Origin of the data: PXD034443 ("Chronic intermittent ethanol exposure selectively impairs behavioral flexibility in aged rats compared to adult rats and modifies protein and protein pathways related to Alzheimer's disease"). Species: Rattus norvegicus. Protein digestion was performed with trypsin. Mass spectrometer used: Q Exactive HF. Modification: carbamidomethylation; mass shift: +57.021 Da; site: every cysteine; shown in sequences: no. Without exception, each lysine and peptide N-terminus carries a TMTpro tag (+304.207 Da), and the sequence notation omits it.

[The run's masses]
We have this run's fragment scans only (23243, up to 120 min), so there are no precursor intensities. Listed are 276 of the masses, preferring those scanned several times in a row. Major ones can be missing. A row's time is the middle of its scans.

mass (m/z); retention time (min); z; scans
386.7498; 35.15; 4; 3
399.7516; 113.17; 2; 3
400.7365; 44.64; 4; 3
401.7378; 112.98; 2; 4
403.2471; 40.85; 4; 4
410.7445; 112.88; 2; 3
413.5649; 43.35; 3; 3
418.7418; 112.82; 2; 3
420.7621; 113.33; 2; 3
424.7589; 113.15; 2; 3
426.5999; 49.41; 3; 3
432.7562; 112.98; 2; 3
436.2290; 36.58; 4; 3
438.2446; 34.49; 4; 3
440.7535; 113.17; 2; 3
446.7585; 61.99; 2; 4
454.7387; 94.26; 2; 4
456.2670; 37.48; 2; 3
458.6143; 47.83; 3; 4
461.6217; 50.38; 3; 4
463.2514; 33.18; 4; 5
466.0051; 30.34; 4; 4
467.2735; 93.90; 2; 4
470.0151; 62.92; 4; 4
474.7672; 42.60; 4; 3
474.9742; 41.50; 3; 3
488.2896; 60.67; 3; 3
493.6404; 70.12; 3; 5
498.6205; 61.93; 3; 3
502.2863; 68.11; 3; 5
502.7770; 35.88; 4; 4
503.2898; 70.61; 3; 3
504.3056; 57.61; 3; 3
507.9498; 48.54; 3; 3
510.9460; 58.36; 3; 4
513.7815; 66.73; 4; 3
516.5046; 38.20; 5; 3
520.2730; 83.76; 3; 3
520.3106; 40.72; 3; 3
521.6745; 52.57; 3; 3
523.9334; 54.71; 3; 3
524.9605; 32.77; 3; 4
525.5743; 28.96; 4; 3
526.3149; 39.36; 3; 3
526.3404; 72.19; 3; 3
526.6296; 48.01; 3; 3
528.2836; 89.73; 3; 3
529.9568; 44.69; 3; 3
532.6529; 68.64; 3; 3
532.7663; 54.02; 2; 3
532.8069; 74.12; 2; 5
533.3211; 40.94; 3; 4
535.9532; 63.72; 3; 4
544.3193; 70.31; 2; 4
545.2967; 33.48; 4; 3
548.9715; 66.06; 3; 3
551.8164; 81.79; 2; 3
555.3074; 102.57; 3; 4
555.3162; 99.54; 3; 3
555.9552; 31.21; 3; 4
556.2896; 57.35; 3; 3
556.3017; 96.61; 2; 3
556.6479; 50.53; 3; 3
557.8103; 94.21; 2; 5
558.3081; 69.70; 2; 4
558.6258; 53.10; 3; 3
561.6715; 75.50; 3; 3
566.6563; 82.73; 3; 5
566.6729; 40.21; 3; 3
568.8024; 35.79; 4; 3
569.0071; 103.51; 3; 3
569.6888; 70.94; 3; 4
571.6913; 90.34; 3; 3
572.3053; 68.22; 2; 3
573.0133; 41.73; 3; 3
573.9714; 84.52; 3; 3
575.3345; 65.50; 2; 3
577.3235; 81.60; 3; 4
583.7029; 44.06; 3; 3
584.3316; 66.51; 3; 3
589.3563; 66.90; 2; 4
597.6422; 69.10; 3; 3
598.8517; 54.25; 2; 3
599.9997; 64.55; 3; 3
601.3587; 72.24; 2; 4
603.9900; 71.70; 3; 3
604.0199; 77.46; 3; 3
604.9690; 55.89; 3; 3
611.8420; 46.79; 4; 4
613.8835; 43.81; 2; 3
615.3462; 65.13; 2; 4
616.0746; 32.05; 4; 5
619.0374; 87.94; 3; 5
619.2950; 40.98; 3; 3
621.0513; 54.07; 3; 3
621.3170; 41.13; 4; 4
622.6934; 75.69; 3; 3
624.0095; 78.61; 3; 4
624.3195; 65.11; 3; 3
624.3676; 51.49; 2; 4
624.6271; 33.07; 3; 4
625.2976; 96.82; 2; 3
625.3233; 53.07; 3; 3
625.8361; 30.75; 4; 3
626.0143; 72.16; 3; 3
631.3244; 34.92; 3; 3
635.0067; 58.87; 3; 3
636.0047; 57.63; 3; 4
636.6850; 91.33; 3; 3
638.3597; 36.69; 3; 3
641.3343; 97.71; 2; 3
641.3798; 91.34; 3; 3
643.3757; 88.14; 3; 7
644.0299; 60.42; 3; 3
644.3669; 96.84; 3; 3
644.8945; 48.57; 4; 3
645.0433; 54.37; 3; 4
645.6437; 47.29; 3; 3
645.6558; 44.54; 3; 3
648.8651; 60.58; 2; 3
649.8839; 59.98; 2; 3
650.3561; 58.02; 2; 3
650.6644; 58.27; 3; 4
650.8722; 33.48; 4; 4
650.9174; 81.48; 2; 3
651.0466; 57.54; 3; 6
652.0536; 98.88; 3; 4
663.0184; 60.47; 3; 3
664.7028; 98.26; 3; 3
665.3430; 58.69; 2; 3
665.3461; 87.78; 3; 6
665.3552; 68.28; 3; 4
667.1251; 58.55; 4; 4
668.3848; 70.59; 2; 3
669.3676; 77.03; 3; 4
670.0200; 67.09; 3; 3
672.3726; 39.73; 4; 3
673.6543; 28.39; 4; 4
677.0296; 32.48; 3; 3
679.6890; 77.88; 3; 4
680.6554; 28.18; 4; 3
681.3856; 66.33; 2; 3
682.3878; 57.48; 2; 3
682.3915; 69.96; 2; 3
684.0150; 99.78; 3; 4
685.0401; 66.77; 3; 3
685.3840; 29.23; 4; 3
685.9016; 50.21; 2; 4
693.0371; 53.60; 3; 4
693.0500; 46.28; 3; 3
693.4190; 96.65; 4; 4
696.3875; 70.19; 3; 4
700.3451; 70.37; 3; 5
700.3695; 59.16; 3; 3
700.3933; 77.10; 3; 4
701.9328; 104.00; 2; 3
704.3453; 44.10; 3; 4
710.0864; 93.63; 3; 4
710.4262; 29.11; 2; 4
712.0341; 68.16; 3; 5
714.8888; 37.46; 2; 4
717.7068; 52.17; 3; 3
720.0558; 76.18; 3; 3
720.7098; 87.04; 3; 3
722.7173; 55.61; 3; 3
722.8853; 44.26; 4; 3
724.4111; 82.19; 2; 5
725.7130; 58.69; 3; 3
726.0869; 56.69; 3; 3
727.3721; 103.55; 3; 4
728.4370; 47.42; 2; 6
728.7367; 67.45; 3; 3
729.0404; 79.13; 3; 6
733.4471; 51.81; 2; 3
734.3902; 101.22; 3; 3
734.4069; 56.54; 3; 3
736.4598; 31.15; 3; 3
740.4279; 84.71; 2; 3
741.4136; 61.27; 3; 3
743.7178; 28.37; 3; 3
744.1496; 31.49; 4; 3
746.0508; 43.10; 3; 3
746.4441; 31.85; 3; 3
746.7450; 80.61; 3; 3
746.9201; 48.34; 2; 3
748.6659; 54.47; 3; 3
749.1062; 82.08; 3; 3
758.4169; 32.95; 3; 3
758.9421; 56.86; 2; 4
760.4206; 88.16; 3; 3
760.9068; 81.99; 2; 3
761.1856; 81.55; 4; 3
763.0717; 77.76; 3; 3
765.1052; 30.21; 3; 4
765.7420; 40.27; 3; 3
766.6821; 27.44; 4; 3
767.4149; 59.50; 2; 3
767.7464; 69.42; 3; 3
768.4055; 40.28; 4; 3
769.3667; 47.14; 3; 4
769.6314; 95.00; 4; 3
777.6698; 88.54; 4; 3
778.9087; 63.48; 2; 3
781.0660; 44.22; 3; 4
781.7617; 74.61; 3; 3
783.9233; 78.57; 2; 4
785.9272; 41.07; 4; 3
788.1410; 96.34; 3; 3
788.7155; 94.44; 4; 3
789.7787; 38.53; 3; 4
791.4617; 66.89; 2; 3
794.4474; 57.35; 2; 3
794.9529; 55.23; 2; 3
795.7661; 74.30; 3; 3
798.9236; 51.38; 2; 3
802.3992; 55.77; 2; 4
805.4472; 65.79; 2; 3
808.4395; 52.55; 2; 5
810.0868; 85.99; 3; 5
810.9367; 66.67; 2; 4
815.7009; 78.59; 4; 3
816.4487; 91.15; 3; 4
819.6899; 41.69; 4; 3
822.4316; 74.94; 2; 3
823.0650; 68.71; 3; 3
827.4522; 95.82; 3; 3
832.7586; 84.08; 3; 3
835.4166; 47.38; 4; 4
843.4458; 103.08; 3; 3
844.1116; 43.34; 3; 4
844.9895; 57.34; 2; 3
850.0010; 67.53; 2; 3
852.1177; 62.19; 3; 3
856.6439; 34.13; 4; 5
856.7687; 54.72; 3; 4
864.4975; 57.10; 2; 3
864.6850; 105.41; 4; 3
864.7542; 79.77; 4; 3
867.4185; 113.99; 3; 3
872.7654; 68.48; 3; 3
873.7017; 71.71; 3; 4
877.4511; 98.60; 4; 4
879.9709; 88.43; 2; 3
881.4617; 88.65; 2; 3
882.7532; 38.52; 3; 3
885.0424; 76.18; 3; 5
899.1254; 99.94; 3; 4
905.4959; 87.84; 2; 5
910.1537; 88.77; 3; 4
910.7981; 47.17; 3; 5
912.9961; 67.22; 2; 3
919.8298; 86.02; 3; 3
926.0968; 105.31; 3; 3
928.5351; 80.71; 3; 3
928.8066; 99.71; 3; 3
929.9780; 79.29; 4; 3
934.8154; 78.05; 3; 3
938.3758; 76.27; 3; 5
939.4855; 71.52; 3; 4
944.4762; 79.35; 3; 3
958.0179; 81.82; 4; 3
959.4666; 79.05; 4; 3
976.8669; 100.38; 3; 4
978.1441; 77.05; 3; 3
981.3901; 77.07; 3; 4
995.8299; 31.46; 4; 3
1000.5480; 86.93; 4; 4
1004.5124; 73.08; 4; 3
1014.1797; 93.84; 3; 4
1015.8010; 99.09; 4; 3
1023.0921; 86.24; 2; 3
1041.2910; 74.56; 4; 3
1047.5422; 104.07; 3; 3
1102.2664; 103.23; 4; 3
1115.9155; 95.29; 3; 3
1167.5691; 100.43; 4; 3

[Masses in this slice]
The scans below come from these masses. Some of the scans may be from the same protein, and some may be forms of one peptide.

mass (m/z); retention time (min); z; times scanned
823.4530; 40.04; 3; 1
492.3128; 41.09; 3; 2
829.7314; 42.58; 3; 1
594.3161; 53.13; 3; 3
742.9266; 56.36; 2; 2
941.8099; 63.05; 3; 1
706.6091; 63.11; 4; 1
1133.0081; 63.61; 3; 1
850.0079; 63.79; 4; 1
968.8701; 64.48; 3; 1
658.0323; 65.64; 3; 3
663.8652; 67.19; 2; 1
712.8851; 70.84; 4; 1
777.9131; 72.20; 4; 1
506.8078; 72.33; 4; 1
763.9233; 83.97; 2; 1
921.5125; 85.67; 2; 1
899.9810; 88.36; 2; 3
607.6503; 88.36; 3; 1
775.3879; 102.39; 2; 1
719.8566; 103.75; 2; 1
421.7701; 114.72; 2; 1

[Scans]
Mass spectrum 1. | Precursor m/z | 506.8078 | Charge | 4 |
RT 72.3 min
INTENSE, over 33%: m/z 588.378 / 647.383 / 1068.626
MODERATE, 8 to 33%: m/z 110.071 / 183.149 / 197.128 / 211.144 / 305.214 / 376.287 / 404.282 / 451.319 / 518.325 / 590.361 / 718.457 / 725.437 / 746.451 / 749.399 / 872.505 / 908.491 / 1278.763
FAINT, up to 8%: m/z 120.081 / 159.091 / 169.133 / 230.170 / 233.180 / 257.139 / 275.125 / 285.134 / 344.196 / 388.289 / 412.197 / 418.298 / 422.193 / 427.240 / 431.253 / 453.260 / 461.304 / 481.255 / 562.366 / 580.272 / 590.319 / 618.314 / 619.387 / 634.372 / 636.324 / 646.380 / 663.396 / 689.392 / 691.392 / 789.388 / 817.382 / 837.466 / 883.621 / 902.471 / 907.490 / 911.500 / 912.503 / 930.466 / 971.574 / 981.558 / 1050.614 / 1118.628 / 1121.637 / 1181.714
Assignments: 451.319 [y1 +K] | 588.378 [y2 +H] | 725.437 [y3 +H] | 872.505 [y4 +F] | 971.574 [y5 +V] | 1068.626 [y6 +P] | 1181.714 [y7 +I] | 1278.763 [y8 +P] | 404.282 [b1 +V] | 590.361 [b2 +W] | 647.383 [b3 +G] | 746.451 [b4 +V] | 376.287 [a1] | 562.366 [a2] | 619.387 [a3] | 718.457 [a4] | 169.133 [int(VP-CO)] | 183.149 [int(PI-CO)] | 197.128 [int(VP)] | 211.144 [int(PI)] | 257.139 [int(FH-CO)] | 275.125 [int(HH)] | 285.134 [int(FH)] | 344.196 [int(PVF)] | 422.193 [int(FHH)] | 481.255 [int(PVFH)] | 618.314 [int(PVFHH)] | 691.392 [int(PIPVFH)] | 110.071 [imm. H] | 120.081 [imm. F] | 159.091 [imm. W] | 305.214 [cleaved tag]
Candidates:
#1 VWGVPIPVFHHK (99%)

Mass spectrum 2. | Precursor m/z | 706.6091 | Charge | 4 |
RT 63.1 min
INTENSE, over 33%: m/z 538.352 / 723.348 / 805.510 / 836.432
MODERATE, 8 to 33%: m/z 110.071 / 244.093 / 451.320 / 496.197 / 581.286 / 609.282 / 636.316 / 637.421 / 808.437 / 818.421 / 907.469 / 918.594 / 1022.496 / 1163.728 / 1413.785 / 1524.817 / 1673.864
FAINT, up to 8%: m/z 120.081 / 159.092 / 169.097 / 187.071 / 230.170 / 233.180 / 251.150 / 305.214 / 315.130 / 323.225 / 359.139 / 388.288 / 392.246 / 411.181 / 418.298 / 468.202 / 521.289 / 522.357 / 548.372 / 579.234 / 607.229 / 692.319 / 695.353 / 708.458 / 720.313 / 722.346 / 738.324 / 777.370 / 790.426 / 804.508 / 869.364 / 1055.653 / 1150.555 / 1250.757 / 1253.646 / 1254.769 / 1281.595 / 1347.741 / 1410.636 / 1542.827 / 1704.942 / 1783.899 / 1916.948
Assignments: 451.320 [y1 +K] | 538.352 [y2 +S] | 637.421 [y3 +V] | 708.458 [y4 +A] | 805.510 [y5 +P] | 918.594 [y6 +L] | 1055.653 [y7 +H] | 1413.785 [y10 +PTC] | 1542.827 [y11 +E] | 1673.864 [y12 +M] | 1916.948 [y14 +DQ] | 392.246 [b1 +S] | 521.289 [b2 +E] | 636.316 [b3 +D] | 723.348 [b4 +S] | 836.432 [b5 +L] | 907.469 [b6 +A] | 1022.496 [b7 +D] | 1150.555 [b8 +Q] | 1281.595 [b9 +M] | 1410.636 [b10 +E] | 1524.817 [y11-H2O] | 818.421 [b5-H2O] | 695.353 [a4] | 808.437 [a5] | 169.097 [int(PA)] | 187.071 [int(AD)] | 244.093 [int(DQ)] | 251.150 [int(HL)] | 315.130 [int(ADQ)] | 359.139 [int(PTC)] | 411.181 [int(CHL)] | 496.197 [int(PTCH)] | 609.282 [int(PTCHL)] | 110.071 [imm. H] | 305.214 [cleaved tag]
Candidates:
#1 SEDSLADQMEPTCHLPAVSK (99%)

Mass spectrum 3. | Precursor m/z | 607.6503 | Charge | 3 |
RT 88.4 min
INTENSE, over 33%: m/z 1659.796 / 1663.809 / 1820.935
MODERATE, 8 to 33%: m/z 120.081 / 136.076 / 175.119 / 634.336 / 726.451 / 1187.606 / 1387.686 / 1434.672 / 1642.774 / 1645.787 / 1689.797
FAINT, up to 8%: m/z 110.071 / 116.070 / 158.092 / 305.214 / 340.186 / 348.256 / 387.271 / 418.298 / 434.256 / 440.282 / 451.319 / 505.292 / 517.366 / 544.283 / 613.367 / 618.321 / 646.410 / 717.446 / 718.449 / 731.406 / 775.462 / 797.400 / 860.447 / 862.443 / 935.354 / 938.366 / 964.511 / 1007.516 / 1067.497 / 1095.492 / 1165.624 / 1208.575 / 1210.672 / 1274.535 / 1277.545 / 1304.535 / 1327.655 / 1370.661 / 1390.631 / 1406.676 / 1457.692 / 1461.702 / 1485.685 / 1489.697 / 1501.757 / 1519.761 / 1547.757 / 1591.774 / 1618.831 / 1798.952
Assignments: 175.119 [y1 +R] | 387.271 [y3 +LV] | 613.367 [y5 +PE] | 726.451 [y6 +L] | 1187.606 [y9 +YFE(na)] | 1387.686 [y11 +AE] | 434.256 [b1 +E] | 505.292 [b2 +A] | 634.336 [b3 +E] | 797.400 [b4 +Y] | 1095.492 [b6 +FE(na)] | 1208.575 [b7 +L] | 1434.672 [b9 +PE] | 1547.757 [b10 +L] | 158.092 [y1-NH3] | 860.447 [y7-NH3] | 1007.516 [y8-NH3] | 1370.661 [y11-NH3] | 1067.497 [a6] | 1406.676 [a9] | 1519.761 [a10] | 1820.935 [p] | 340.186 [int(LPE)] | 120.081 [imm. F] | 136.076 [imm. Y] | 305.214 [cleaved tag]
Candidates:
#1 EAEYFELPELVR with a sodium ion in place of a proton (+21.982 Da) (unlocalised) (90%)

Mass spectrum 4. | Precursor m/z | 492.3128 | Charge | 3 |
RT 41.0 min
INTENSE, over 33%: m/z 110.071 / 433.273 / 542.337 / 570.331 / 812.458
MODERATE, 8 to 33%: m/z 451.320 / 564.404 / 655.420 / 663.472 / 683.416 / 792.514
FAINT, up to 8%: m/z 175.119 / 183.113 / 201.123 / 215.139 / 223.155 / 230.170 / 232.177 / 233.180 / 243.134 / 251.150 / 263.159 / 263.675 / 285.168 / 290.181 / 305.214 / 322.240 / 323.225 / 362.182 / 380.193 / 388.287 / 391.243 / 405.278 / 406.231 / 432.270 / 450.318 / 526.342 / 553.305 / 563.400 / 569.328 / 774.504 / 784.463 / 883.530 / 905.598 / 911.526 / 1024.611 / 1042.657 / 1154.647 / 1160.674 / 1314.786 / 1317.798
Assignments: 451.320 [y1 +K] | 564.404 [y2 +L] | 663.472 [y3 +V] | 792.514 [y4 +E] | 905.598 [y5 +I] | 1042.657 [y6 +H] | 433.273 [b1 +Q] | 570.331 [b2 +H] | 683.416 [b3 +I] | 812.458 [b4 +E] | 911.526 [b5 +V] | 1024.611 [b6 +L] | 774.504 [y4-H2O] | 553.305 [b2-NH3] | 405.278 [a1] | 542.337 [a2] | 655.420 [a3] | 784.463 [a4] | 883.530 [a5] | 215.139 [int(IE-CO)] | 223.155 [int(HI-CO)] | 243.134 [int(IE)] | 251.150 [int(HI)] | 362.182 [int(HIE-H2O)] | 380.193 [int(HIE)] | 110.071 [imm. H] | 305.214 [cleaved tag]
Candidates:
#1 QHIEVLK (99%)

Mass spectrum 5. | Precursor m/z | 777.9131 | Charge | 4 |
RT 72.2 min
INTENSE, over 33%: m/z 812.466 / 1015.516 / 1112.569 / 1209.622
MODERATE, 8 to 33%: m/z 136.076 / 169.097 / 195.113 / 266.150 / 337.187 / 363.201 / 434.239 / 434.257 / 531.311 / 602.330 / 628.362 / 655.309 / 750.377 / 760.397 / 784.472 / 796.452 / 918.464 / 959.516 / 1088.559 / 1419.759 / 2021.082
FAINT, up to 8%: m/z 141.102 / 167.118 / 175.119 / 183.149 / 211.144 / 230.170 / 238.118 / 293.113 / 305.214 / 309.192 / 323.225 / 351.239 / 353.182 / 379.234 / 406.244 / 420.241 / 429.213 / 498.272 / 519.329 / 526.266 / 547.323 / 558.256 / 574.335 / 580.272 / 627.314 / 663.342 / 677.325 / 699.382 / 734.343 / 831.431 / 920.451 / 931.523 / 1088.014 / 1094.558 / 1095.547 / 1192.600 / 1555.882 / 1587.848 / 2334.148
Assignments: 175.119 [y1 +R] | 663.342 [y6] | 760.397 [y7 +P] | 831.431 [y8 +A] | 918.464 [y9 +S] | 1015.516 [y10 +P] | 1112.569 [y11 +P] | 1209.622 [y12 +P] | 1419.759 [y14 +PL] | 1587.848 [y16 +PA] | 2021.082 [y21] | 434.257 [b1 +E] | 531.311 [b2 +P] | 628.362 [b3 +P] | 796.452 [b5 +PA] | 959.516 [b6 +Y] | 1088.559 [b7 +E] | 1094.558 [y11-H2O] | 1095.547 [y11-NH3] | 931.523 [a6] | 141.102 [int(PA-CO)] | 167.118 [int(PP-CO)] | 169.097 [int(PA)] | 183.149 [int(PL-CO)] | 195.113 [int(PP)] | 211.144 [int(PL)] | 266.150 [int(PPA)] | 293.113 [int(YE)] | 337.187 [int(PAPA)] | 353.182 [int(PPSA)] | 363.201 [int(PPPA)] | 379.234 [int(PAPL)] | 429.213 [int(PPAY)] | 434.239 [int(PPAPA)] | 526.266 [int(PPPAY)] | 547.323 [int(PAPAPL)] | 558.256 [int(PPAYE)] | 655.309 [int(PPPAYE)] | 136.076 [imm. Y] | 305.214 [cleaved tag]
Candidates:
#1 EPPPAYEPPAPAPAPLPPPSAPSVQSSR (99%)

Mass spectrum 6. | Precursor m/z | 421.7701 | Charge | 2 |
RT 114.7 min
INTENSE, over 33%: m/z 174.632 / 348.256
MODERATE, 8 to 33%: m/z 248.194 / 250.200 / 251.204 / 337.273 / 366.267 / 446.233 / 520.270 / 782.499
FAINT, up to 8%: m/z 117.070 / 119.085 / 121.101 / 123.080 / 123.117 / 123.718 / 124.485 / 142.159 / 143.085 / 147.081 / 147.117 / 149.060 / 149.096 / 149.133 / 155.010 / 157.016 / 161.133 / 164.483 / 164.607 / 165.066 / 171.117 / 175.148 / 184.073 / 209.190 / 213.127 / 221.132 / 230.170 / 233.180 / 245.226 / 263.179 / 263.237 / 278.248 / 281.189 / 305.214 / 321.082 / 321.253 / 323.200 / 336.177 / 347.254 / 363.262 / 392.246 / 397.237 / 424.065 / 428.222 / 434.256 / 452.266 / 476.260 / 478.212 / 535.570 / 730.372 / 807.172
Assignments: -
Candidates: no reliable match

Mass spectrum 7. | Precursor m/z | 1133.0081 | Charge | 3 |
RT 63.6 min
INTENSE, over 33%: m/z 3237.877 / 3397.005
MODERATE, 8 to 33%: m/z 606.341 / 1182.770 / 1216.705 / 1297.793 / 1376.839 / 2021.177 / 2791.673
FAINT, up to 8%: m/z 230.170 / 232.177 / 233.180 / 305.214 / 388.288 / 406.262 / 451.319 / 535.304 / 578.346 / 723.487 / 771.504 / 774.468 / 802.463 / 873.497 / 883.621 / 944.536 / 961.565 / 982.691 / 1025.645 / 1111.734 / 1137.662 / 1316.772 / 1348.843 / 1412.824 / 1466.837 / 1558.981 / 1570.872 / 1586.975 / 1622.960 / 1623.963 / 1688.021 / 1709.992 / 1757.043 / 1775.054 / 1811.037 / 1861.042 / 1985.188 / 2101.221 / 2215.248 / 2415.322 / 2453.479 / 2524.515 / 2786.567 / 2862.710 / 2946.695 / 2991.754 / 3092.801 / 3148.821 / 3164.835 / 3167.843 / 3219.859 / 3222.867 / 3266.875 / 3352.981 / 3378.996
Assignments: 451.319 [y1 +K] | 883.621 [y2 +K] | 982.691 [y3 +V] | 1111.734 [y4 +E] | 1182.770 [y5 +A] | 1297.793 [y6 +D] | 1412.824 [y7 +D] | 1622.960 [y9 +PL] | 1709.992 [y10 +S] | 1811.037 [y11 +T] | 2021.177 [y13 +PL] | 2453.479 [y14 +K] | 2524.515 [y15 +A] | 2791.673 [y18 +PVA] | 2862.710 [y19 +A] | 2991.754 [y20 +E] | 406.262 [b1 +T] | 535.304 [b2 +E] | 606.341 [b3 +A] | 802.463 [b5 +PV] | 873.497 [b6 +A] | 944.536 [b7 +A] | 1376.839 [b8 +K] | 1586.975 [b10 +PL] | 1688.021 [b11 +T] | 1775.054 [b12 +S] | 1985.188 [b14 +PL] | 2215.248 [b16 +DD] | 2415.322 [b18 +AE] | 2946.695 [b20 +VK] | 1757.043 [b12-H2O] | 578.346 [a3] | 774.468 [a5] | 1348.843 [a8] | 1558.981 [a10] | 3397.005 [p] | 771.504 [int(PVAAK)] | 305.214 [cleaved tag] | 1623.963 [y9 iso1]
Candidates:
#1 TEAPVAAKPLTSPLDDAEVKK (99%)

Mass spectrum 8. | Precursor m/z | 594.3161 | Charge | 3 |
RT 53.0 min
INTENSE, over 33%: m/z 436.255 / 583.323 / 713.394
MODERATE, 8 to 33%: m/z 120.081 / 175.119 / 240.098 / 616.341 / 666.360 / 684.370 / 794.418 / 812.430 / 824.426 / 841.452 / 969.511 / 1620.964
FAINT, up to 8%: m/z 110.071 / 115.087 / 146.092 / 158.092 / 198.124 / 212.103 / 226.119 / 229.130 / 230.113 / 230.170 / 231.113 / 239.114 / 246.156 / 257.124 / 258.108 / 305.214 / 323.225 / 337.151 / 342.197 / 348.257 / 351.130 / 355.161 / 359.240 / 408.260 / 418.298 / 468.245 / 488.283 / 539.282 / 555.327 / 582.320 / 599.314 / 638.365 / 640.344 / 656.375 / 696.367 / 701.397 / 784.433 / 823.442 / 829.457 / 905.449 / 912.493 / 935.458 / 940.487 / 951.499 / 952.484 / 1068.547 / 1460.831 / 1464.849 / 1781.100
Assignments: 175.119 [y1 +R] | 246.156 [y2 +A] | 359.240 [y3 +L] | 488.283 [y4 +E] | 616.341 [y5 +Q] | 713.394 [y6 +P] | 841.452 [y7 +Q] | 969.511 [y8 +Q] | 436.255 [b1 +M] | 583.323 [b2 +F] | 684.370 [b3 +T] | 812.430 [b4 +Q] | 940.487 [b5 +Q] | 1068.547 [b6 +Q] | 158.092 [y1-NH3] | 229.130 [y2-NH3] | 599.314 [y5-NH3] | 696.367 [y6-NH3] | 823.442 [y7-H2O] | 824.426 [y7-NH3] | 951.499 [y8-H2O] | 952.484 [y8-NH3] | 666.360 [b3-H2O] | 794.418 [b4-H2O] | 408.260 [a1] | 555.327 [a2] | 656.375 [a3] | 784.433 [a4] | 912.493 [a5] | 198.124 [int(QP-CO)] | 212.103 [int(TQ-H2O)] | 226.119 [int(QP)] | 230.113 [int(TQ)] | 240.098 [int(QE-H2O)] | 257.124 [int(QQ)] | 258.108 [int(QE)] | 337.151 [int(PQE-H2O)] | 355.161 [int(PQE)] | 468.245 [int(PQEL)] | 539.282 [int(PQELA)] | 120.081 [imm. F] | 305.214 [cleaved tag]
Candidates:
#1 MFTQQQPQELAR (99%)

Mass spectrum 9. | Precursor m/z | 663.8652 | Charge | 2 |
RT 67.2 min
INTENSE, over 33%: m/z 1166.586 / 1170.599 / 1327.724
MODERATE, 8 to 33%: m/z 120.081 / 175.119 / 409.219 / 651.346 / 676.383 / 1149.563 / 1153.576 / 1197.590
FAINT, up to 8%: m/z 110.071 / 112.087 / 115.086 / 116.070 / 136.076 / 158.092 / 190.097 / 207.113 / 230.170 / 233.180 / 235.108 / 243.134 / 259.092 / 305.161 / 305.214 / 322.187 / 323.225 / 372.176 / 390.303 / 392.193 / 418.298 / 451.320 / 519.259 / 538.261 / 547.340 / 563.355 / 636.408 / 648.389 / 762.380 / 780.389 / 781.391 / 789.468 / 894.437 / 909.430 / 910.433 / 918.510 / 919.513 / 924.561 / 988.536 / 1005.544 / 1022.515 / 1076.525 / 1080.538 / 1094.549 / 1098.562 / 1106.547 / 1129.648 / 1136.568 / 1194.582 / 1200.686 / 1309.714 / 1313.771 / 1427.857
Assignments: 175.119 [y1 +R] | 322.187 [y2 +F] | 409.219 [y3 +S] | 538.261 [y4 +E] | 651.346 [y5 +I] | 780.389 [y6 +E] | 909.430 [y7 +E] | 418.298 [b1 +L] | 547.340 [b2 +E] | 676.383 [b3 +E] | 789.468 [b4 +I] | 918.510 [b5 +E] | 1005.544 [b6 +S] | 158.092 [y1-NH3] | 305.161 [y2-NH3] | 392.193 [y3-NH3] | 762.380 [y6-H2O] | 390.303 [a1] | 648.389 [a3] | 372.176 [int(EEI)] | 112.087 [imm. R-NH3] | 120.081 [imm. F] | 305.214 [cleaved tag]
Candidates:
#1 LEEIESFR (99%)

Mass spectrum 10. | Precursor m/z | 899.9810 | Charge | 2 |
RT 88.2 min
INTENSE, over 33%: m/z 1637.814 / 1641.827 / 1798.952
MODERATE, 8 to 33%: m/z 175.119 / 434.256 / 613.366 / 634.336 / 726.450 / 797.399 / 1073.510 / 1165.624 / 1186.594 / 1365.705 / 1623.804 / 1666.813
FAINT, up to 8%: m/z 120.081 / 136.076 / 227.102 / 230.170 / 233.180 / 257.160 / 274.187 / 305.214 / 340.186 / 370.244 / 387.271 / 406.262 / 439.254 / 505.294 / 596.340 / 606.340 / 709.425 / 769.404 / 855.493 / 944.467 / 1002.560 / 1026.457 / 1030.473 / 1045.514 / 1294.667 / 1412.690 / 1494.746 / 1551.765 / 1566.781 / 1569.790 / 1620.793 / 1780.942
Relative to scan 3, the neutral mass is about 21.98 Da lighter. Shared peaks include that scan's b1, b2, b3, b4, y1, y3, y5 and y6. Shifted by that mass: scan 3's b6 to 1073.510, b7 to 1186.594, b9 to 1412.690, y9 to 1165.624, y11 to 1365.705.
Assignments: 175.119 [y1 +R] | 274.187 [y2 +V] | 387.271 [y3 +L] | 613.366 [y5 +PE] | 726.450 [y6 +L] | 855.493 [y7 +E] | 1002.560 [y8 +F] | 1165.624 [y9 +Y] | 1294.667 [y10 +E] | 1365.705 [y11 +A] | 434.256 [b1 +E] | 505.294 [b2 +A] | 634.336 [b3 +E] | 797.399 [b4 +Y] | 944.467 [b5 +F] | 1073.510 [b6 +E] | 1186.594 [b7 +L] | 1412.690 [b9 +PE] | 257.160 [y2-NH3] | 370.244 [y3-NH3] | 596.340 [y5-NH3] | 709.425 [y6-NH3] | 406.262 [a1] | 606.340 [a3] | 769.404 [a4] | 1045.514 [a6] | 1798.952 [p] | 340.186 [int(ELP)] | 439.254 [int(PELV)] | 120.081 [imm. F] | 136.076 [imm. Y] | 305.214 [cleaved tag]
Candidates:
#1 EAEYFELPELVR (99%)

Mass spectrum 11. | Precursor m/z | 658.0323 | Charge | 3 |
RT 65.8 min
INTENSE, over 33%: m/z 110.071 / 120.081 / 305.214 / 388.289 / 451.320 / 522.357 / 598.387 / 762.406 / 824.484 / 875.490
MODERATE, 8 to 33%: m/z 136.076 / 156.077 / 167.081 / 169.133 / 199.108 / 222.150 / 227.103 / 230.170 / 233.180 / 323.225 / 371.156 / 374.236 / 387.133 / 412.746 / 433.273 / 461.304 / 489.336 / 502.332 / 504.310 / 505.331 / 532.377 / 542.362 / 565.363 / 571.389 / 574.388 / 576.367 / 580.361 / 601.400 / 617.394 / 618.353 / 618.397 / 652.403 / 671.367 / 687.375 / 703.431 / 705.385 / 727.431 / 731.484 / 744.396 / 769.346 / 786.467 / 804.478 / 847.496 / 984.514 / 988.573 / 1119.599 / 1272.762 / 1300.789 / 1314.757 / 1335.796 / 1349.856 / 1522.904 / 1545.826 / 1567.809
Assignments: 451.320 [y1 +K] | 598.387 [y2 +F] | 727.431 [y3 +E] | 824.484 [y4 +P] | 412.746 [y4++] | 984.514 [y5 +C] | 433.273 [b1 +Q] | 504.310 [b2 +A] | 618.353 [b3 +N] | 705.385 [b4 +S] | 762.406 [b5 +G] | 875.490 [b6 +L] | 988.573 [b7 +I] | 687.375 [b4-H2O] | 744.396 [b5-H2O] | 847.496 [a6] | 199.108 [int(PE-CO)] | 227.103 [int(PE)] | 387.133 [int(CPE)] | 120.081 [imm. F] | 305.214 [cleaved tag]
Candidates:
#1 QANSGLICPEFK (99%)

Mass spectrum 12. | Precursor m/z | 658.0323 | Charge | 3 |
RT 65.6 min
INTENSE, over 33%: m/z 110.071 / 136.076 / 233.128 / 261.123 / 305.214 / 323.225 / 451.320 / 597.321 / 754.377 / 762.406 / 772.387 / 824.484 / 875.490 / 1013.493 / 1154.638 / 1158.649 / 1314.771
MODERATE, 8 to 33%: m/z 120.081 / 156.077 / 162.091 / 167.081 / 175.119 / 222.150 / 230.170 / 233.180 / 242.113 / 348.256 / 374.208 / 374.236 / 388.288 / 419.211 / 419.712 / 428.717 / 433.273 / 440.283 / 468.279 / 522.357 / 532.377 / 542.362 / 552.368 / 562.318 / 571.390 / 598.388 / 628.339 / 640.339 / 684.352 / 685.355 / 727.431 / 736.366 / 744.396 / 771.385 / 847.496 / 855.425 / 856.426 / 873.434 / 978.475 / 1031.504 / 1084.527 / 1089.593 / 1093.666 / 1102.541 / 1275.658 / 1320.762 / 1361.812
Same precursor as scan 11 and at about the same time. The peaks in common include scan 11's b1, b5, b6, y1, y2, y3 and y4.
Assignments: 451.320 [y1 +K] | 598.388 [y2 +F] | 727.431 [y3 +E] | 824.484 [y4 +P] | 433.273 [b1 +Q] | 762.406 [b5] | 875.490 [b6 +L] | 744.396 [b5-H2O] | 847.496 [a6] | 120.081 [imm. F] | 305.214 [cleaved tag]
Candidates:
#1 QANSGLICPEFK (99%)

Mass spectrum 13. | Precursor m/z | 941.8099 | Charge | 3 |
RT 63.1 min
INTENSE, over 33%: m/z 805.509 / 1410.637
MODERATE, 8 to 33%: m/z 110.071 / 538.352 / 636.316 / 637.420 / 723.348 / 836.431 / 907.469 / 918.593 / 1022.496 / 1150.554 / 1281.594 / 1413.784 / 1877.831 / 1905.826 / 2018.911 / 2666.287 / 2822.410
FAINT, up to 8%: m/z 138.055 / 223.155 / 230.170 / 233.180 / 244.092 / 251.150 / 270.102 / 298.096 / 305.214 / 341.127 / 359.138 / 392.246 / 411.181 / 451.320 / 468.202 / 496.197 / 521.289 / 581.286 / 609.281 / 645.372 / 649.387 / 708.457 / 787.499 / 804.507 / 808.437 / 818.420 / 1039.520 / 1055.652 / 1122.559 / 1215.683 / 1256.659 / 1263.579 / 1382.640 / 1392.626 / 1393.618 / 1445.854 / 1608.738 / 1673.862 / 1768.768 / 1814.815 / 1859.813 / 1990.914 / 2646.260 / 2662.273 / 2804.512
The same neutral mass as scan 2, in a different charge state and at about the same time. Shared peaks include that scan's y2, y3, y4, y5, y6, y7, y10 and y12.
Assignments: 451.320 [y1 +K] | 538.352 [y2 +S] | 637.420 [y3 +V] | 708.457 [y4 +A] | 805.509 [y5 +P] | 918.593 [y6 +L] | 1055.652 [y7 +H] | 1215.683 [y8 +C] | 1413.784 [y10 +PT] | 1673.862 [y12 +ME] | 392.246 [b1 +S] | 521.289 [b2 +E] | 636.316 [b3 +D] | 723.348 [b4 +S] | 836.431 [b5 +L] | 907.469 [b6 +A] | 1022.496 [b7 +D] | 1150.554 [b8 +Q] | 1281.594 [b9 +M] | 1410.637 [b10 +E] | 1608.738 [b12 +PT] | 1768.768 [b13 +C] | 1905.826 [b14 +H] | 2018.911 [b15 +L] | 787.499 [y5-H2O] | 818.420 [b5-H2O] | 1263.579 [b9-H2O] | 1392.626 [b10-H2O] | 1393.618 [b10-NH3] | 808.437 [a5] | 1122.559 [a8] | 1382.640 [a10] | 1877.831 [a14] | 1990.914 [a15] | 223.155 [int(HL-CO)] | 244.092 [int(DQ)] | 251.150 [int(HL)] | 270.102 [int(CH-CO)] | 298.096 [int(CH)] | 341.127 [int(PTC-H2O)] | 359.138 [int(PTC)] | 411.181 [int(CHL)] | 496.197 [int(PTCH)] | 609.281 [int(PTCHL)] | 110.071 [imm. H] | 305.214 [cleaved tag]
Candidates:
#1 SEDSLADQMEPTCHLPAVSK (99%)

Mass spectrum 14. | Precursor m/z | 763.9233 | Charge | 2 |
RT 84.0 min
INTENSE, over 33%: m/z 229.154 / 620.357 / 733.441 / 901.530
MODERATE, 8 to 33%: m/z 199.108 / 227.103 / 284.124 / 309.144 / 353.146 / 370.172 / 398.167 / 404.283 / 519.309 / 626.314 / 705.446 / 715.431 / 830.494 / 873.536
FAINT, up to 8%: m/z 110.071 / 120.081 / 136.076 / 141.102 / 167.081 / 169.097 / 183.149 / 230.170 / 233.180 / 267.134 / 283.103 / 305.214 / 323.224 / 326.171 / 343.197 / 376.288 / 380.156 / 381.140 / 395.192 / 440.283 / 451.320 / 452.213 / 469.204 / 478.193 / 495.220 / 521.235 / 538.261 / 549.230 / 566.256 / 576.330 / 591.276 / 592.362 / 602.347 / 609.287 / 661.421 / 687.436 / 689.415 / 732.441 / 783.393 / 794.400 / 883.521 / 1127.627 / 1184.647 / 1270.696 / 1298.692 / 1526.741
Assignments: 229.154 [y2 +PL] | 343.197 [y3 +N] | 626.314 [y6 +PEG] | 794.400 [y8 +PA] | 404.283 [b1 +V] | 519.309 [b2 +D] | 620.357 [b3 +T] | 733.441 [b4 +L] | 830.494 [b5 +P] | 901.530 [b6 +A] | 1127.627 [b8 +PE] | 1184.647 [b9 +G] | 1298.692 [b10 +N] | 326.171 [y3-NH3] | 609.287 [y6-NH3] | 602.347 [b3-H2O] | 715.431 [b4-H2O] | 883.521 [b6-H2O] | 376.288 [a1] | 592.362 [a3] | 705.446 [a4] | 873.536 [a6] | 1270.696 [a10] | 141.102 [int(PA-CO)] | 169.097 [int(PA)] | 199.108 [int(PE-CO)] | 227.103 [int(PE)] | 284.124 [int(PEG)] | 395.192 [int(PAPE)] | 398.167 [int(PEGN)] | 452.213 [int(PAPEG)] | 495.220 [int(PEGNP)] | 566.256 [int(PAPEGN)] | 305.214 [cleaved tag]
Candidates:
#1 VDTLPAPEGNPL (99%)

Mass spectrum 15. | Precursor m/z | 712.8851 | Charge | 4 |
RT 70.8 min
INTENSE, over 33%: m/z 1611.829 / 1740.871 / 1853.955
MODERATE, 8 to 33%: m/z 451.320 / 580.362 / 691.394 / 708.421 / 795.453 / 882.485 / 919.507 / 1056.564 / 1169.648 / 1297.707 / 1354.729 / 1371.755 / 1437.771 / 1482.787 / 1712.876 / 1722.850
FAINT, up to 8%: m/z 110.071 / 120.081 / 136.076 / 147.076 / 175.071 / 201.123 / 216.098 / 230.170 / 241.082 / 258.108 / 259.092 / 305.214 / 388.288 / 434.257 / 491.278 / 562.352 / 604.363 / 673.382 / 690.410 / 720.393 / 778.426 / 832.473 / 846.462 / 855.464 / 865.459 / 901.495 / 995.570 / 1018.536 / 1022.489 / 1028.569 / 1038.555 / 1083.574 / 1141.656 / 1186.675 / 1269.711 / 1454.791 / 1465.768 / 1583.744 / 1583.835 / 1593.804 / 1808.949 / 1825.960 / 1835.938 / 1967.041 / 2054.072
Assignments: 451.320 [y1 +K] | 580.362 [y2 +E] | 708.421 [y3 +Q] | 795.453 [y4 +S] | 882.485 [y5 +S] | 995.570 [y6 +L] | 434.257 [b1 +E] | 491.278 [b2 +G] | 604.363 [b3 +L] | 832.473 [b5 +DI] | 919.507 [b6 +S] | 1056.564 [b7 +H] | 1169.648 [b8 +L] | 1297.707 [b9 +Q] | 1354.729 [b10 +G] | 1482.787 [b11 +Q] | 1611.829 [b12 +E] | 1740.871 [b13 +E] | 1853.955 [b14 +L] | 1967.041 [b15 +L] | 2054.072 [b16 +S] | 562.352 [y2-H2O] | 690.410 [y3-H2O] | 691.394 [y3-NH3] | 778.426 [y4-NH3] | 865.459 [y5-NH3] | 901.495 [b6-H2O] | 1038.555 [b7-H2O] | 1465.768 [b11-NH3] | 1722.850 [b13-H2O] | 1835.938 [b14-H2O] | 1018.536 [b16-H2O++] | 1028.569 [a7] | 1141.656 [a8] | 1269.711 [a9] | 1454.791 [a11] | 1583.835 [a12] | 1712.876 [a13] | 1825.960 [a14] | 147.076 [int(SS-CO)] | 175.071 [int(SS)] | 201.123 [int(IS)] | 216.098 [int(SQ)] | 241.082 [int(EE-H2O)] | 258.108 [int(QE)] | 259.092 [int(EE)] | 110.071 [imm. H] | 305.214 [cleaved tag]
Candidates:
#1 EGLDISHLQGQEELLSSQEK (99%)

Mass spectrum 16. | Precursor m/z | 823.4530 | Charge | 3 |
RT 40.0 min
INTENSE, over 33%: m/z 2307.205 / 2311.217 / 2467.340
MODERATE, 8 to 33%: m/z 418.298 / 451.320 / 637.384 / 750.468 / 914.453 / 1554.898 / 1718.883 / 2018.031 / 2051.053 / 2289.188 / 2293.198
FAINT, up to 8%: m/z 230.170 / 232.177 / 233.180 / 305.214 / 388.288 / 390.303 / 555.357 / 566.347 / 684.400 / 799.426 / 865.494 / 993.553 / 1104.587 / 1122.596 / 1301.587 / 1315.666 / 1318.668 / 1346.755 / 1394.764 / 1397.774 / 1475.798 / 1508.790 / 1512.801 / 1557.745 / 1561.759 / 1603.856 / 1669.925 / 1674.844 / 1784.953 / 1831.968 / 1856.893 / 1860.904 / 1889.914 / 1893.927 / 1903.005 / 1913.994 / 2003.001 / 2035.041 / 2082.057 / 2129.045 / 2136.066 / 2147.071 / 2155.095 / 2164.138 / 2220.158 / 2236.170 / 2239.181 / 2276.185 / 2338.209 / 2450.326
Assignments: 451.320 [y1 +K] | 566.347 [y2 +D] | 637.384 [y3 +A] | 750.468 [y4 +I] | 865.494 [y5 +D] | 993.553 [y6 +Q] | 1122.596 [y7 +E] | 1554.898 [y8 +K] | 1669.925 [y9 +D] | 1784.953 [y10 +D] | 1913.994 [y11 +E] | 2051.053 [y12 +H] | 418.298 [b1 +L] | 555.357 [b2 +H] | 684.400 [b3 +E] | 799.426 [b4 +D] | 914.453 [b5 +D] | 1346.755 [b6 +K] | 1475.798 [b7 +E] | 1603.856 [b8 +Q] | 1718.883 [b9 +D] | 1831.968 [b10 +I] | 1903.005 [b11 +A] | 2018.031 [b12 +D] | 1104.587 [y7-H2O] | 390.303 [a1] | 305.214 [cleaved tag]
Candidates:
#1 LHEDDKEQDIADK (99%)

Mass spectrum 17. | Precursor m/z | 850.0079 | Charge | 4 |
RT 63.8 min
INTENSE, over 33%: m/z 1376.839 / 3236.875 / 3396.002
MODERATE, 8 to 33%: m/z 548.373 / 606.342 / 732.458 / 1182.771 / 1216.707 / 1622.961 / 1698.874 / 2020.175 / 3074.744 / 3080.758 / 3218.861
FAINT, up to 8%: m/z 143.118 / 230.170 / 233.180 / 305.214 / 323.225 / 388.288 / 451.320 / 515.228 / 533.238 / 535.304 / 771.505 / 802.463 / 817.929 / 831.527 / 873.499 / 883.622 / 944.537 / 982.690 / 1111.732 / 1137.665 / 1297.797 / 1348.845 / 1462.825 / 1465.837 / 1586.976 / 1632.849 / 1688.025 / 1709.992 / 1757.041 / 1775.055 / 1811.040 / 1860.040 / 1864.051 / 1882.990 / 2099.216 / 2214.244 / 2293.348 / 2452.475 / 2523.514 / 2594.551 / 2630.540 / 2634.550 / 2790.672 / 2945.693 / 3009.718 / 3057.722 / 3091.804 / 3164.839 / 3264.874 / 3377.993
The same neutral mass as scan 7, at another charge and at about the same time. The peaks in common include scan 7's y2, y3, y4, y5, y6, y9, y10 and y11.
Assignments: 451.320 [y1 +K] | 883.622 [y2 +K] | 982.690 [y3 +V] | 1111.732 [y4 +E] | 1182.771 [y5 +A] | 1297.797 [y6 +D] | 1622.961 [y9 +PLD] | 1709.992 [y10 +S] | 1811.040 [y11 +T] | 535.304 [b2 +TE] | 606.342 [b3 +A] | 802.463 [b5 +PV] | 873.499 [b6 +A] | 944.537 [b7 +A] | 1376.839 [b8 +K] | 1586.976 [b10 +PL] | 1688.025 [b11 +T] | 1775.055 [b12 +S] | 1757.041 [b12-H2O] | 1348.845 [a8] | 732.458 [int(AEVK)] | 771.505 [int(PVAAK)] | 305.214 [cleaved tag]
Candidates:
#1 TEAPVAAKPLTSPLDDAEVKK (99%)

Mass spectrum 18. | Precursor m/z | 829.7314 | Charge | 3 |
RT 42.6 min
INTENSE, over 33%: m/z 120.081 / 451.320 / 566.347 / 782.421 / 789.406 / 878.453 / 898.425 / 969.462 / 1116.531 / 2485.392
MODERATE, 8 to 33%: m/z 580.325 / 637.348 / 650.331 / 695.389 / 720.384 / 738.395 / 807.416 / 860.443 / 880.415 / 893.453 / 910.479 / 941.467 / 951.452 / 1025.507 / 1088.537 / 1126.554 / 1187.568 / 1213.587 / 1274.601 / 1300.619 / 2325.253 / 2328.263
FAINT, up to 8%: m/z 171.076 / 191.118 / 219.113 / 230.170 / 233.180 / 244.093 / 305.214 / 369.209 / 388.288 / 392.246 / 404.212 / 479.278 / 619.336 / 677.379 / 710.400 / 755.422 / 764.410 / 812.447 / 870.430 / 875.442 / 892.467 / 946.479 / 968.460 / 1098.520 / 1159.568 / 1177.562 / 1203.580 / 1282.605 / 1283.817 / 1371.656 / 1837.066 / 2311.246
Assignments: 451.320 [y1 +K] | 566.347 [y2 +D] | 695.389 [y3 +E] | 782.421 [y4 +S] | 910.479 [y5 +Q] | 1025.507 [y6 +D] | 1126.554 [y7 +T] | 1213.587 [y8 +S] | 1300.619 [y9 +S] | 1371.656 [y10 +A] | 392.246 [b1 +S] | 479.278 [b2 +S] | 580.325 [b3 +T] | 637.348 [b4 +G] | 738.395 [b5 +T] | 898.425 [b6 +C] | 969.462 [b7 +A] | 1116.531 [b8 +F] | 1187.568 [b9 +A] | 1274.601 [b10 +S] | 677.379 [y3-H2O] | 764.410 [y4-H2O] | 892.467 [y5-H2O] | 893.453 [y5-NH3] | 1282.605 [y9-H2O] | 619.336 [b4-H2O] | 720.384 [b5-H2O] | 880.415 [b6-H2O] | 951.452 [b7-H2O] | 1098.520 [b8-H2O] | 710.400 [a5] | 870.430 [a6] | 941.467 [a7] | 1088.537 [a8] | 1159.568 [a9] | 191.118 [int(AF-CO)] | 219.113 [int(AF)] | 244.093 [int(DQ)] | 120.081 [imm. F] | 305.214 [cleaved tag]
Candidates:
#1 SSTGTCAFASSTDQSEDK (99%)

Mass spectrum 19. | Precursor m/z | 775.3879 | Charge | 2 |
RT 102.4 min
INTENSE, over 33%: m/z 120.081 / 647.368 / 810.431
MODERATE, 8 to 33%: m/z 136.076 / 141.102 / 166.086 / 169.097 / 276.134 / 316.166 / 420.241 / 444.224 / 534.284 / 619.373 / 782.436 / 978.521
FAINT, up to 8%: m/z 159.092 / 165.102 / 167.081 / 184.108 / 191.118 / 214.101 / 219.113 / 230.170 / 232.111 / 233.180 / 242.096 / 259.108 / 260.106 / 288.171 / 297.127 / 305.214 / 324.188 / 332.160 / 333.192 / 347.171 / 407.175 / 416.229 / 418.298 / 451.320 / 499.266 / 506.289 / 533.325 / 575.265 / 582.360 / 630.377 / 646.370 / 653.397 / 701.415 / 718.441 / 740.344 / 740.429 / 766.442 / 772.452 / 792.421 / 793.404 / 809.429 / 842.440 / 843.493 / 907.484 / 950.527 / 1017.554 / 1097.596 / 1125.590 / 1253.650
Assignments: 166.086 [y1 +F] | 297.127 [y2 +M] | 740.344 [y6] | 420.241 [b1 +D] | 534.284 [b2 +N] | 647.368 [b3 +I] | 810.431 [b4 +Y] | 907.484 [b5 +P] | 978.521 [b6 +A] | 1125.590 [b7 +F] | 1253.650 [b8 +Q] | 407.175 [y3-H2O] | 792.421 [b4-H2O] | 793.404 [b4-NH3] | 506.289 [a2] | 619.373 [a3] | 782.436 [a4] | 950.527 [a6] | 1097.596 [a7] | 141.102 [int(PA-CO)] | 169.097 [int(PA)] | 191.118 [int(AF-CO)] | 219.113 [int(AF)] | 232.111 [int(QM-CO)] | 260.106 [int(QM)] | 276.134 [int(FQ)] | 316.166 [int(PAF)] | 332.160 [int(YPA)] | 347.171 [int(AFQ)] | 444.224 [int(PAFQ)] | 575.265 [int(PAFQM)] | 120.081 [imm. F] | 136.076 [imm. Y] | 305.214 [cleaved tag]
Candidates:
#1 DNIYPAFQMF (99%)

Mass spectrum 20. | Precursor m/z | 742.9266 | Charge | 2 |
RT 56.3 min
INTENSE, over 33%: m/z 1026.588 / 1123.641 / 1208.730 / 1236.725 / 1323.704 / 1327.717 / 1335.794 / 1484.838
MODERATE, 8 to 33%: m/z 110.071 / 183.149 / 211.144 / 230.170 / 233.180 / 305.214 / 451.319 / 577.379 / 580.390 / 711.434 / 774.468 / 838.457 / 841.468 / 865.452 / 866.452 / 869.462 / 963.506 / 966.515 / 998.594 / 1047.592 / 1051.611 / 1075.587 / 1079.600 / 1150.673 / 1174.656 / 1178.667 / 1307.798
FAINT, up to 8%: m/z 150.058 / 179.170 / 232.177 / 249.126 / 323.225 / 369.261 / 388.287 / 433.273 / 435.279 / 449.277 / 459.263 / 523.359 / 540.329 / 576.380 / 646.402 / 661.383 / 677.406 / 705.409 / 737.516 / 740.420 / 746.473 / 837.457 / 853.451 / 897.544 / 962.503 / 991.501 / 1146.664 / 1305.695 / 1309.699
Assignments: 150.058 [y1 +M] | 249.126 [y2 +V] | 459.263 [y4 +PI] | 737.516 [b1 +K] | 897.544 [b2 +C] | 1026.588 [b3 +E] | 1123.641 [b4 +P] | 1236.725 [b5 +I] | 1335.794 [b6 +V] | 998.594 [a3] | 1208.730 [a5] | 1307.798 [a6] | 1484.838 [p] | 305.214 [cleaved tag]
Candidates:
#1 KCEPIVM (98%)

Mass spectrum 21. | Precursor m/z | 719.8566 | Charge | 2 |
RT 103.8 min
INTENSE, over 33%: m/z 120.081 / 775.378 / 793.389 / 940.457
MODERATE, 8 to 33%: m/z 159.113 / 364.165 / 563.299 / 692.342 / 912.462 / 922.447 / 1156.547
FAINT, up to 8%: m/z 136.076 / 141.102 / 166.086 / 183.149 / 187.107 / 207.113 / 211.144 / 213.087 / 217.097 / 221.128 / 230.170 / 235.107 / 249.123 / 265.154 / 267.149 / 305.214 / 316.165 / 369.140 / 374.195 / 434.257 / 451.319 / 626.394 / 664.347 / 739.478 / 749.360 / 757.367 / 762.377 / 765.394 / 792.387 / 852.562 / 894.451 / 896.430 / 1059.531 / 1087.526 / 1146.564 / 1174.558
Assignments: 166.086 [y1 +F] | 265.154 [y2 +V] | 434.257 [b1 +E] | 563.299 [b2 +E] | 692.342 [b3 +E] | 793.389 [b4 +T] | 940.457 [b5 +F] | 1087.526 [b6 +F] | 1174.558 [b7 +S] | 775.378 [b4-H2O] | 922.447 [b5-H2O] | 1156.547 [b7-H2O] | 664.347 [a3] | 765.394 [a4] | 912.462 [a5] | 1059.531 [a6] | 1146.564 [a7] | 159.113 [int(SV-CO)] | 187.107 [int(SV)] | 207.113 [int(FS-CO)] | 217.097 [int(FS-H2O)] | 221.128 [int(TF-CO)] | 235.107 [int(FS)] | 249.123 [int(TF)] | 120.081 [imm. F] | 305.214 [cleaved tag]
Candidates:
#1 EEETFFSVF (99%)

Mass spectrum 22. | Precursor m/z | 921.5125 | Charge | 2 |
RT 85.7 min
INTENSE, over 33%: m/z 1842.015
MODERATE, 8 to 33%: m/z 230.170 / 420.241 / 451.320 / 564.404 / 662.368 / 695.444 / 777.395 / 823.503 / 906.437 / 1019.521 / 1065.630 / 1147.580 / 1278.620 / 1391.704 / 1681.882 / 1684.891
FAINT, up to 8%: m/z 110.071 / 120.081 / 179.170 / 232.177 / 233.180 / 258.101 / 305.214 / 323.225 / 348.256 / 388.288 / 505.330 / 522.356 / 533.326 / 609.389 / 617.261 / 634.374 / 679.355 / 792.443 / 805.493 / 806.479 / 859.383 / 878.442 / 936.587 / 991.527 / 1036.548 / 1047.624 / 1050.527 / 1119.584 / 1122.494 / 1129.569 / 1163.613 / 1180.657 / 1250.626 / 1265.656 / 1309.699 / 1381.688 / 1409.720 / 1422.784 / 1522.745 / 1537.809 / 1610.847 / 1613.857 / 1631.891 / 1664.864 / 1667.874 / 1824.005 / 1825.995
Assignments: 451.320 [y1 +K] | 564.404 [y2 +L] | 695.444 [y3 +M] | 823.503 [y4 +Q] | 936.587 [y5 +I] | 1065.630 [y6 +E] | 1180.657 [y7 +D] | 1309.699 [y8 +E] | 1422.784 [y9 +L] | 420.241 [b1 +D] | 533.326 [b2 +L] | 662.368 [b3 +E] | 777.395 [b4 +D] | 906.437 [b5 +E] | 1019.521 [b6 +I] | 1147.580 [b7 +Q] | 1278.620 [b8 +M] | 1391.704 [b9 +L] | 805.493 [y4-H2O] | 806.479 [y4-NH3] | 1047.624 [y6-H2O] | 1129.569 [b7-H2O] | 505.330 [a2] | 634.374 [a3] | 878.442 [a5] | 991.527 [a6] | 1119.584 [a7] | 1250.626 [a8] | 1842.015 [p] | 305.214 [cleaved tag]
Candidates:
#1 DLEDEIQMLK (99%)

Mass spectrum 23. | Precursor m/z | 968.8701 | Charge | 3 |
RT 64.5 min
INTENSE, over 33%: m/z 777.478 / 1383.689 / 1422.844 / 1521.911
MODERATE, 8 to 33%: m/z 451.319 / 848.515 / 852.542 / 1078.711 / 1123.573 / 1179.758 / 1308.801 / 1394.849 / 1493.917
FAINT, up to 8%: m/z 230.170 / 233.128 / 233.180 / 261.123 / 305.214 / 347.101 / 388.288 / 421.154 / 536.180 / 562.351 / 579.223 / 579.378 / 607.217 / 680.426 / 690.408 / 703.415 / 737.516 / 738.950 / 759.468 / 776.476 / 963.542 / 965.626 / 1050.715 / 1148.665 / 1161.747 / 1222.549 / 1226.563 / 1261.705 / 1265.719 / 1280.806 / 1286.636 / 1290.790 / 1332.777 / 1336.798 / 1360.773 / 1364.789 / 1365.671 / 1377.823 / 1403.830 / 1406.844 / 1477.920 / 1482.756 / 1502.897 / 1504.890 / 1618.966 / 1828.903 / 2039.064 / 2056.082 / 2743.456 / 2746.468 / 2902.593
Assignments: 451.319 [y1 +K] | 579.378 [y2 +Q] | 680.426 [y3 +T] | 777.478 [y4 +P] | 848.515 [y5 +A] | 963.542 [y6 +D] | 1123.573 [y7 +C] | 1286.636 [y8 +Y] | 1383.689 [y9 +P] | 1482.756 [y10 +V] | 737.516 [b1 +K] | 852.542 [b2 +D] | 965.626 [b3 +L] | 1078.711 [b4 +L] | 1179.758 [b5 +T] | 1308.801 [b6 +E] | 1422.844 [b7 +N] | 1521.911 [b8 +V] | 1618.966 [b9 +P] | 562.351 [y2-NH3] | 759.468 [y4-H2O] | 1365.671 [y9-H2O] | 1161.747 [b5-H2O] | 1290.790 [b6-H2O] | 703.415 [b7-NH3++] | 1504.890 [b8-NH3] | 2039.064 [b12-H2O] | 1050.715 [a4] | 1280.806 [a6] | 1394.849 [a7] | 1493.917 [a8] | 233.128 [int(PY-CO)] | 261.123 [int(PY)] | 347.101 [int(CDA)] | 421.154 [int(PYC)] | 536.180 [int(PYCD)] | 607.217 [int(PYCDA)] | 305.214 [cleaved tag]
Candidates:
#1 KDLLTENVPYCDAPTQK (99%)

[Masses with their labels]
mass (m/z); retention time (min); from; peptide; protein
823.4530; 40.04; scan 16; LHEDDKEQDIADK; Slc12a2
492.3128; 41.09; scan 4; QHIEVLK; Erc2 (or a close relative)
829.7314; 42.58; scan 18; SSTGTCAFASSTDQSEDK; Kctd12
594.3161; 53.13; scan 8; MFTQQQPQELAR; Kctd12
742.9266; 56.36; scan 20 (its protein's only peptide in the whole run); KCEPIVM; Coro1b (or a close relative) (rests on one peptide)
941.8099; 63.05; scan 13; SEDSLADQMEPTCHLPAVSK; Sipa1l1
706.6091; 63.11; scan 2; SEDSLADQMEPTCHLPAVSK; Sipa1l1
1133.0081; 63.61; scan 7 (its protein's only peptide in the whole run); TEAPVAAKPLTSPLDDAEVKK; Vapb (rests on one peptide)
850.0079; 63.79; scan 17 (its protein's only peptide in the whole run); TEAPVAAKPLTSPLDDAEVKK; Vapb (rests on one peptide)
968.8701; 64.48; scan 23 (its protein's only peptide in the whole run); KDLLTENVPYCDAPTQK; Lyrm7 (rests on one peptide)
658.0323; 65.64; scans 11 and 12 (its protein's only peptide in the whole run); QANSGLICPEFK; Lrp1b (rests on one peptide)
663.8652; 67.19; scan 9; LEEIESFR; Erc2
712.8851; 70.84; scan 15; EGLDISHLQGQEELLSSQEK; Slc12a2
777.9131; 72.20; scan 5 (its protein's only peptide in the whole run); EPPPAYEPPAPAPAPLPPPSAPSVQSSR; Scamp3 (rests on one peptide)
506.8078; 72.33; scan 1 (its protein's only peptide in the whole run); VWGVPIPVFHHK; Iars2 (rests on one peptide)
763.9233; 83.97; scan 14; VDTLPAPEGNPL; Dgkq
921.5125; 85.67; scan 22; DLEDEIQMLK; Erc2
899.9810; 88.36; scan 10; EAEYFELPELVR; Kctd12
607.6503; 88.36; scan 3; EAEYFELPELVR plus a sodium ion in place of a proton (+21.982 Da), site not determined; Kctd12
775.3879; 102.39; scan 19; DNIYPAFQMF; Slc12a2
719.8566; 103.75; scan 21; EEETFFSVF; Slc12a2
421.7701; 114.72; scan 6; unlabelled; -

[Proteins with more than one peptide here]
- Scans 3, 8, 10 and 18: 3 peptides of Potassium channel tetramerization domain containing 12 (Kctd12, A0A8I5Y7I2). These scans cover residues 63-74, 116-127 and 297-314 of its 327 residues.
- Scans 4, 9 and 22: 3 peptides of ERC protein 2 (Erc2, Q8K3M6). These scans cover residues 396-405, 469-475 and 612-619 of its 957 residues. 1 of the peptides could also come from a close relative.
- Scans 15, 16, 19 and 21: 4 peptides of Solute carrier family 12 member 2 (Slc12a2, E9PTX9). These scans cover residues 474-482, 623-632, 915-934 and 1104-1116 of its 1203 residues.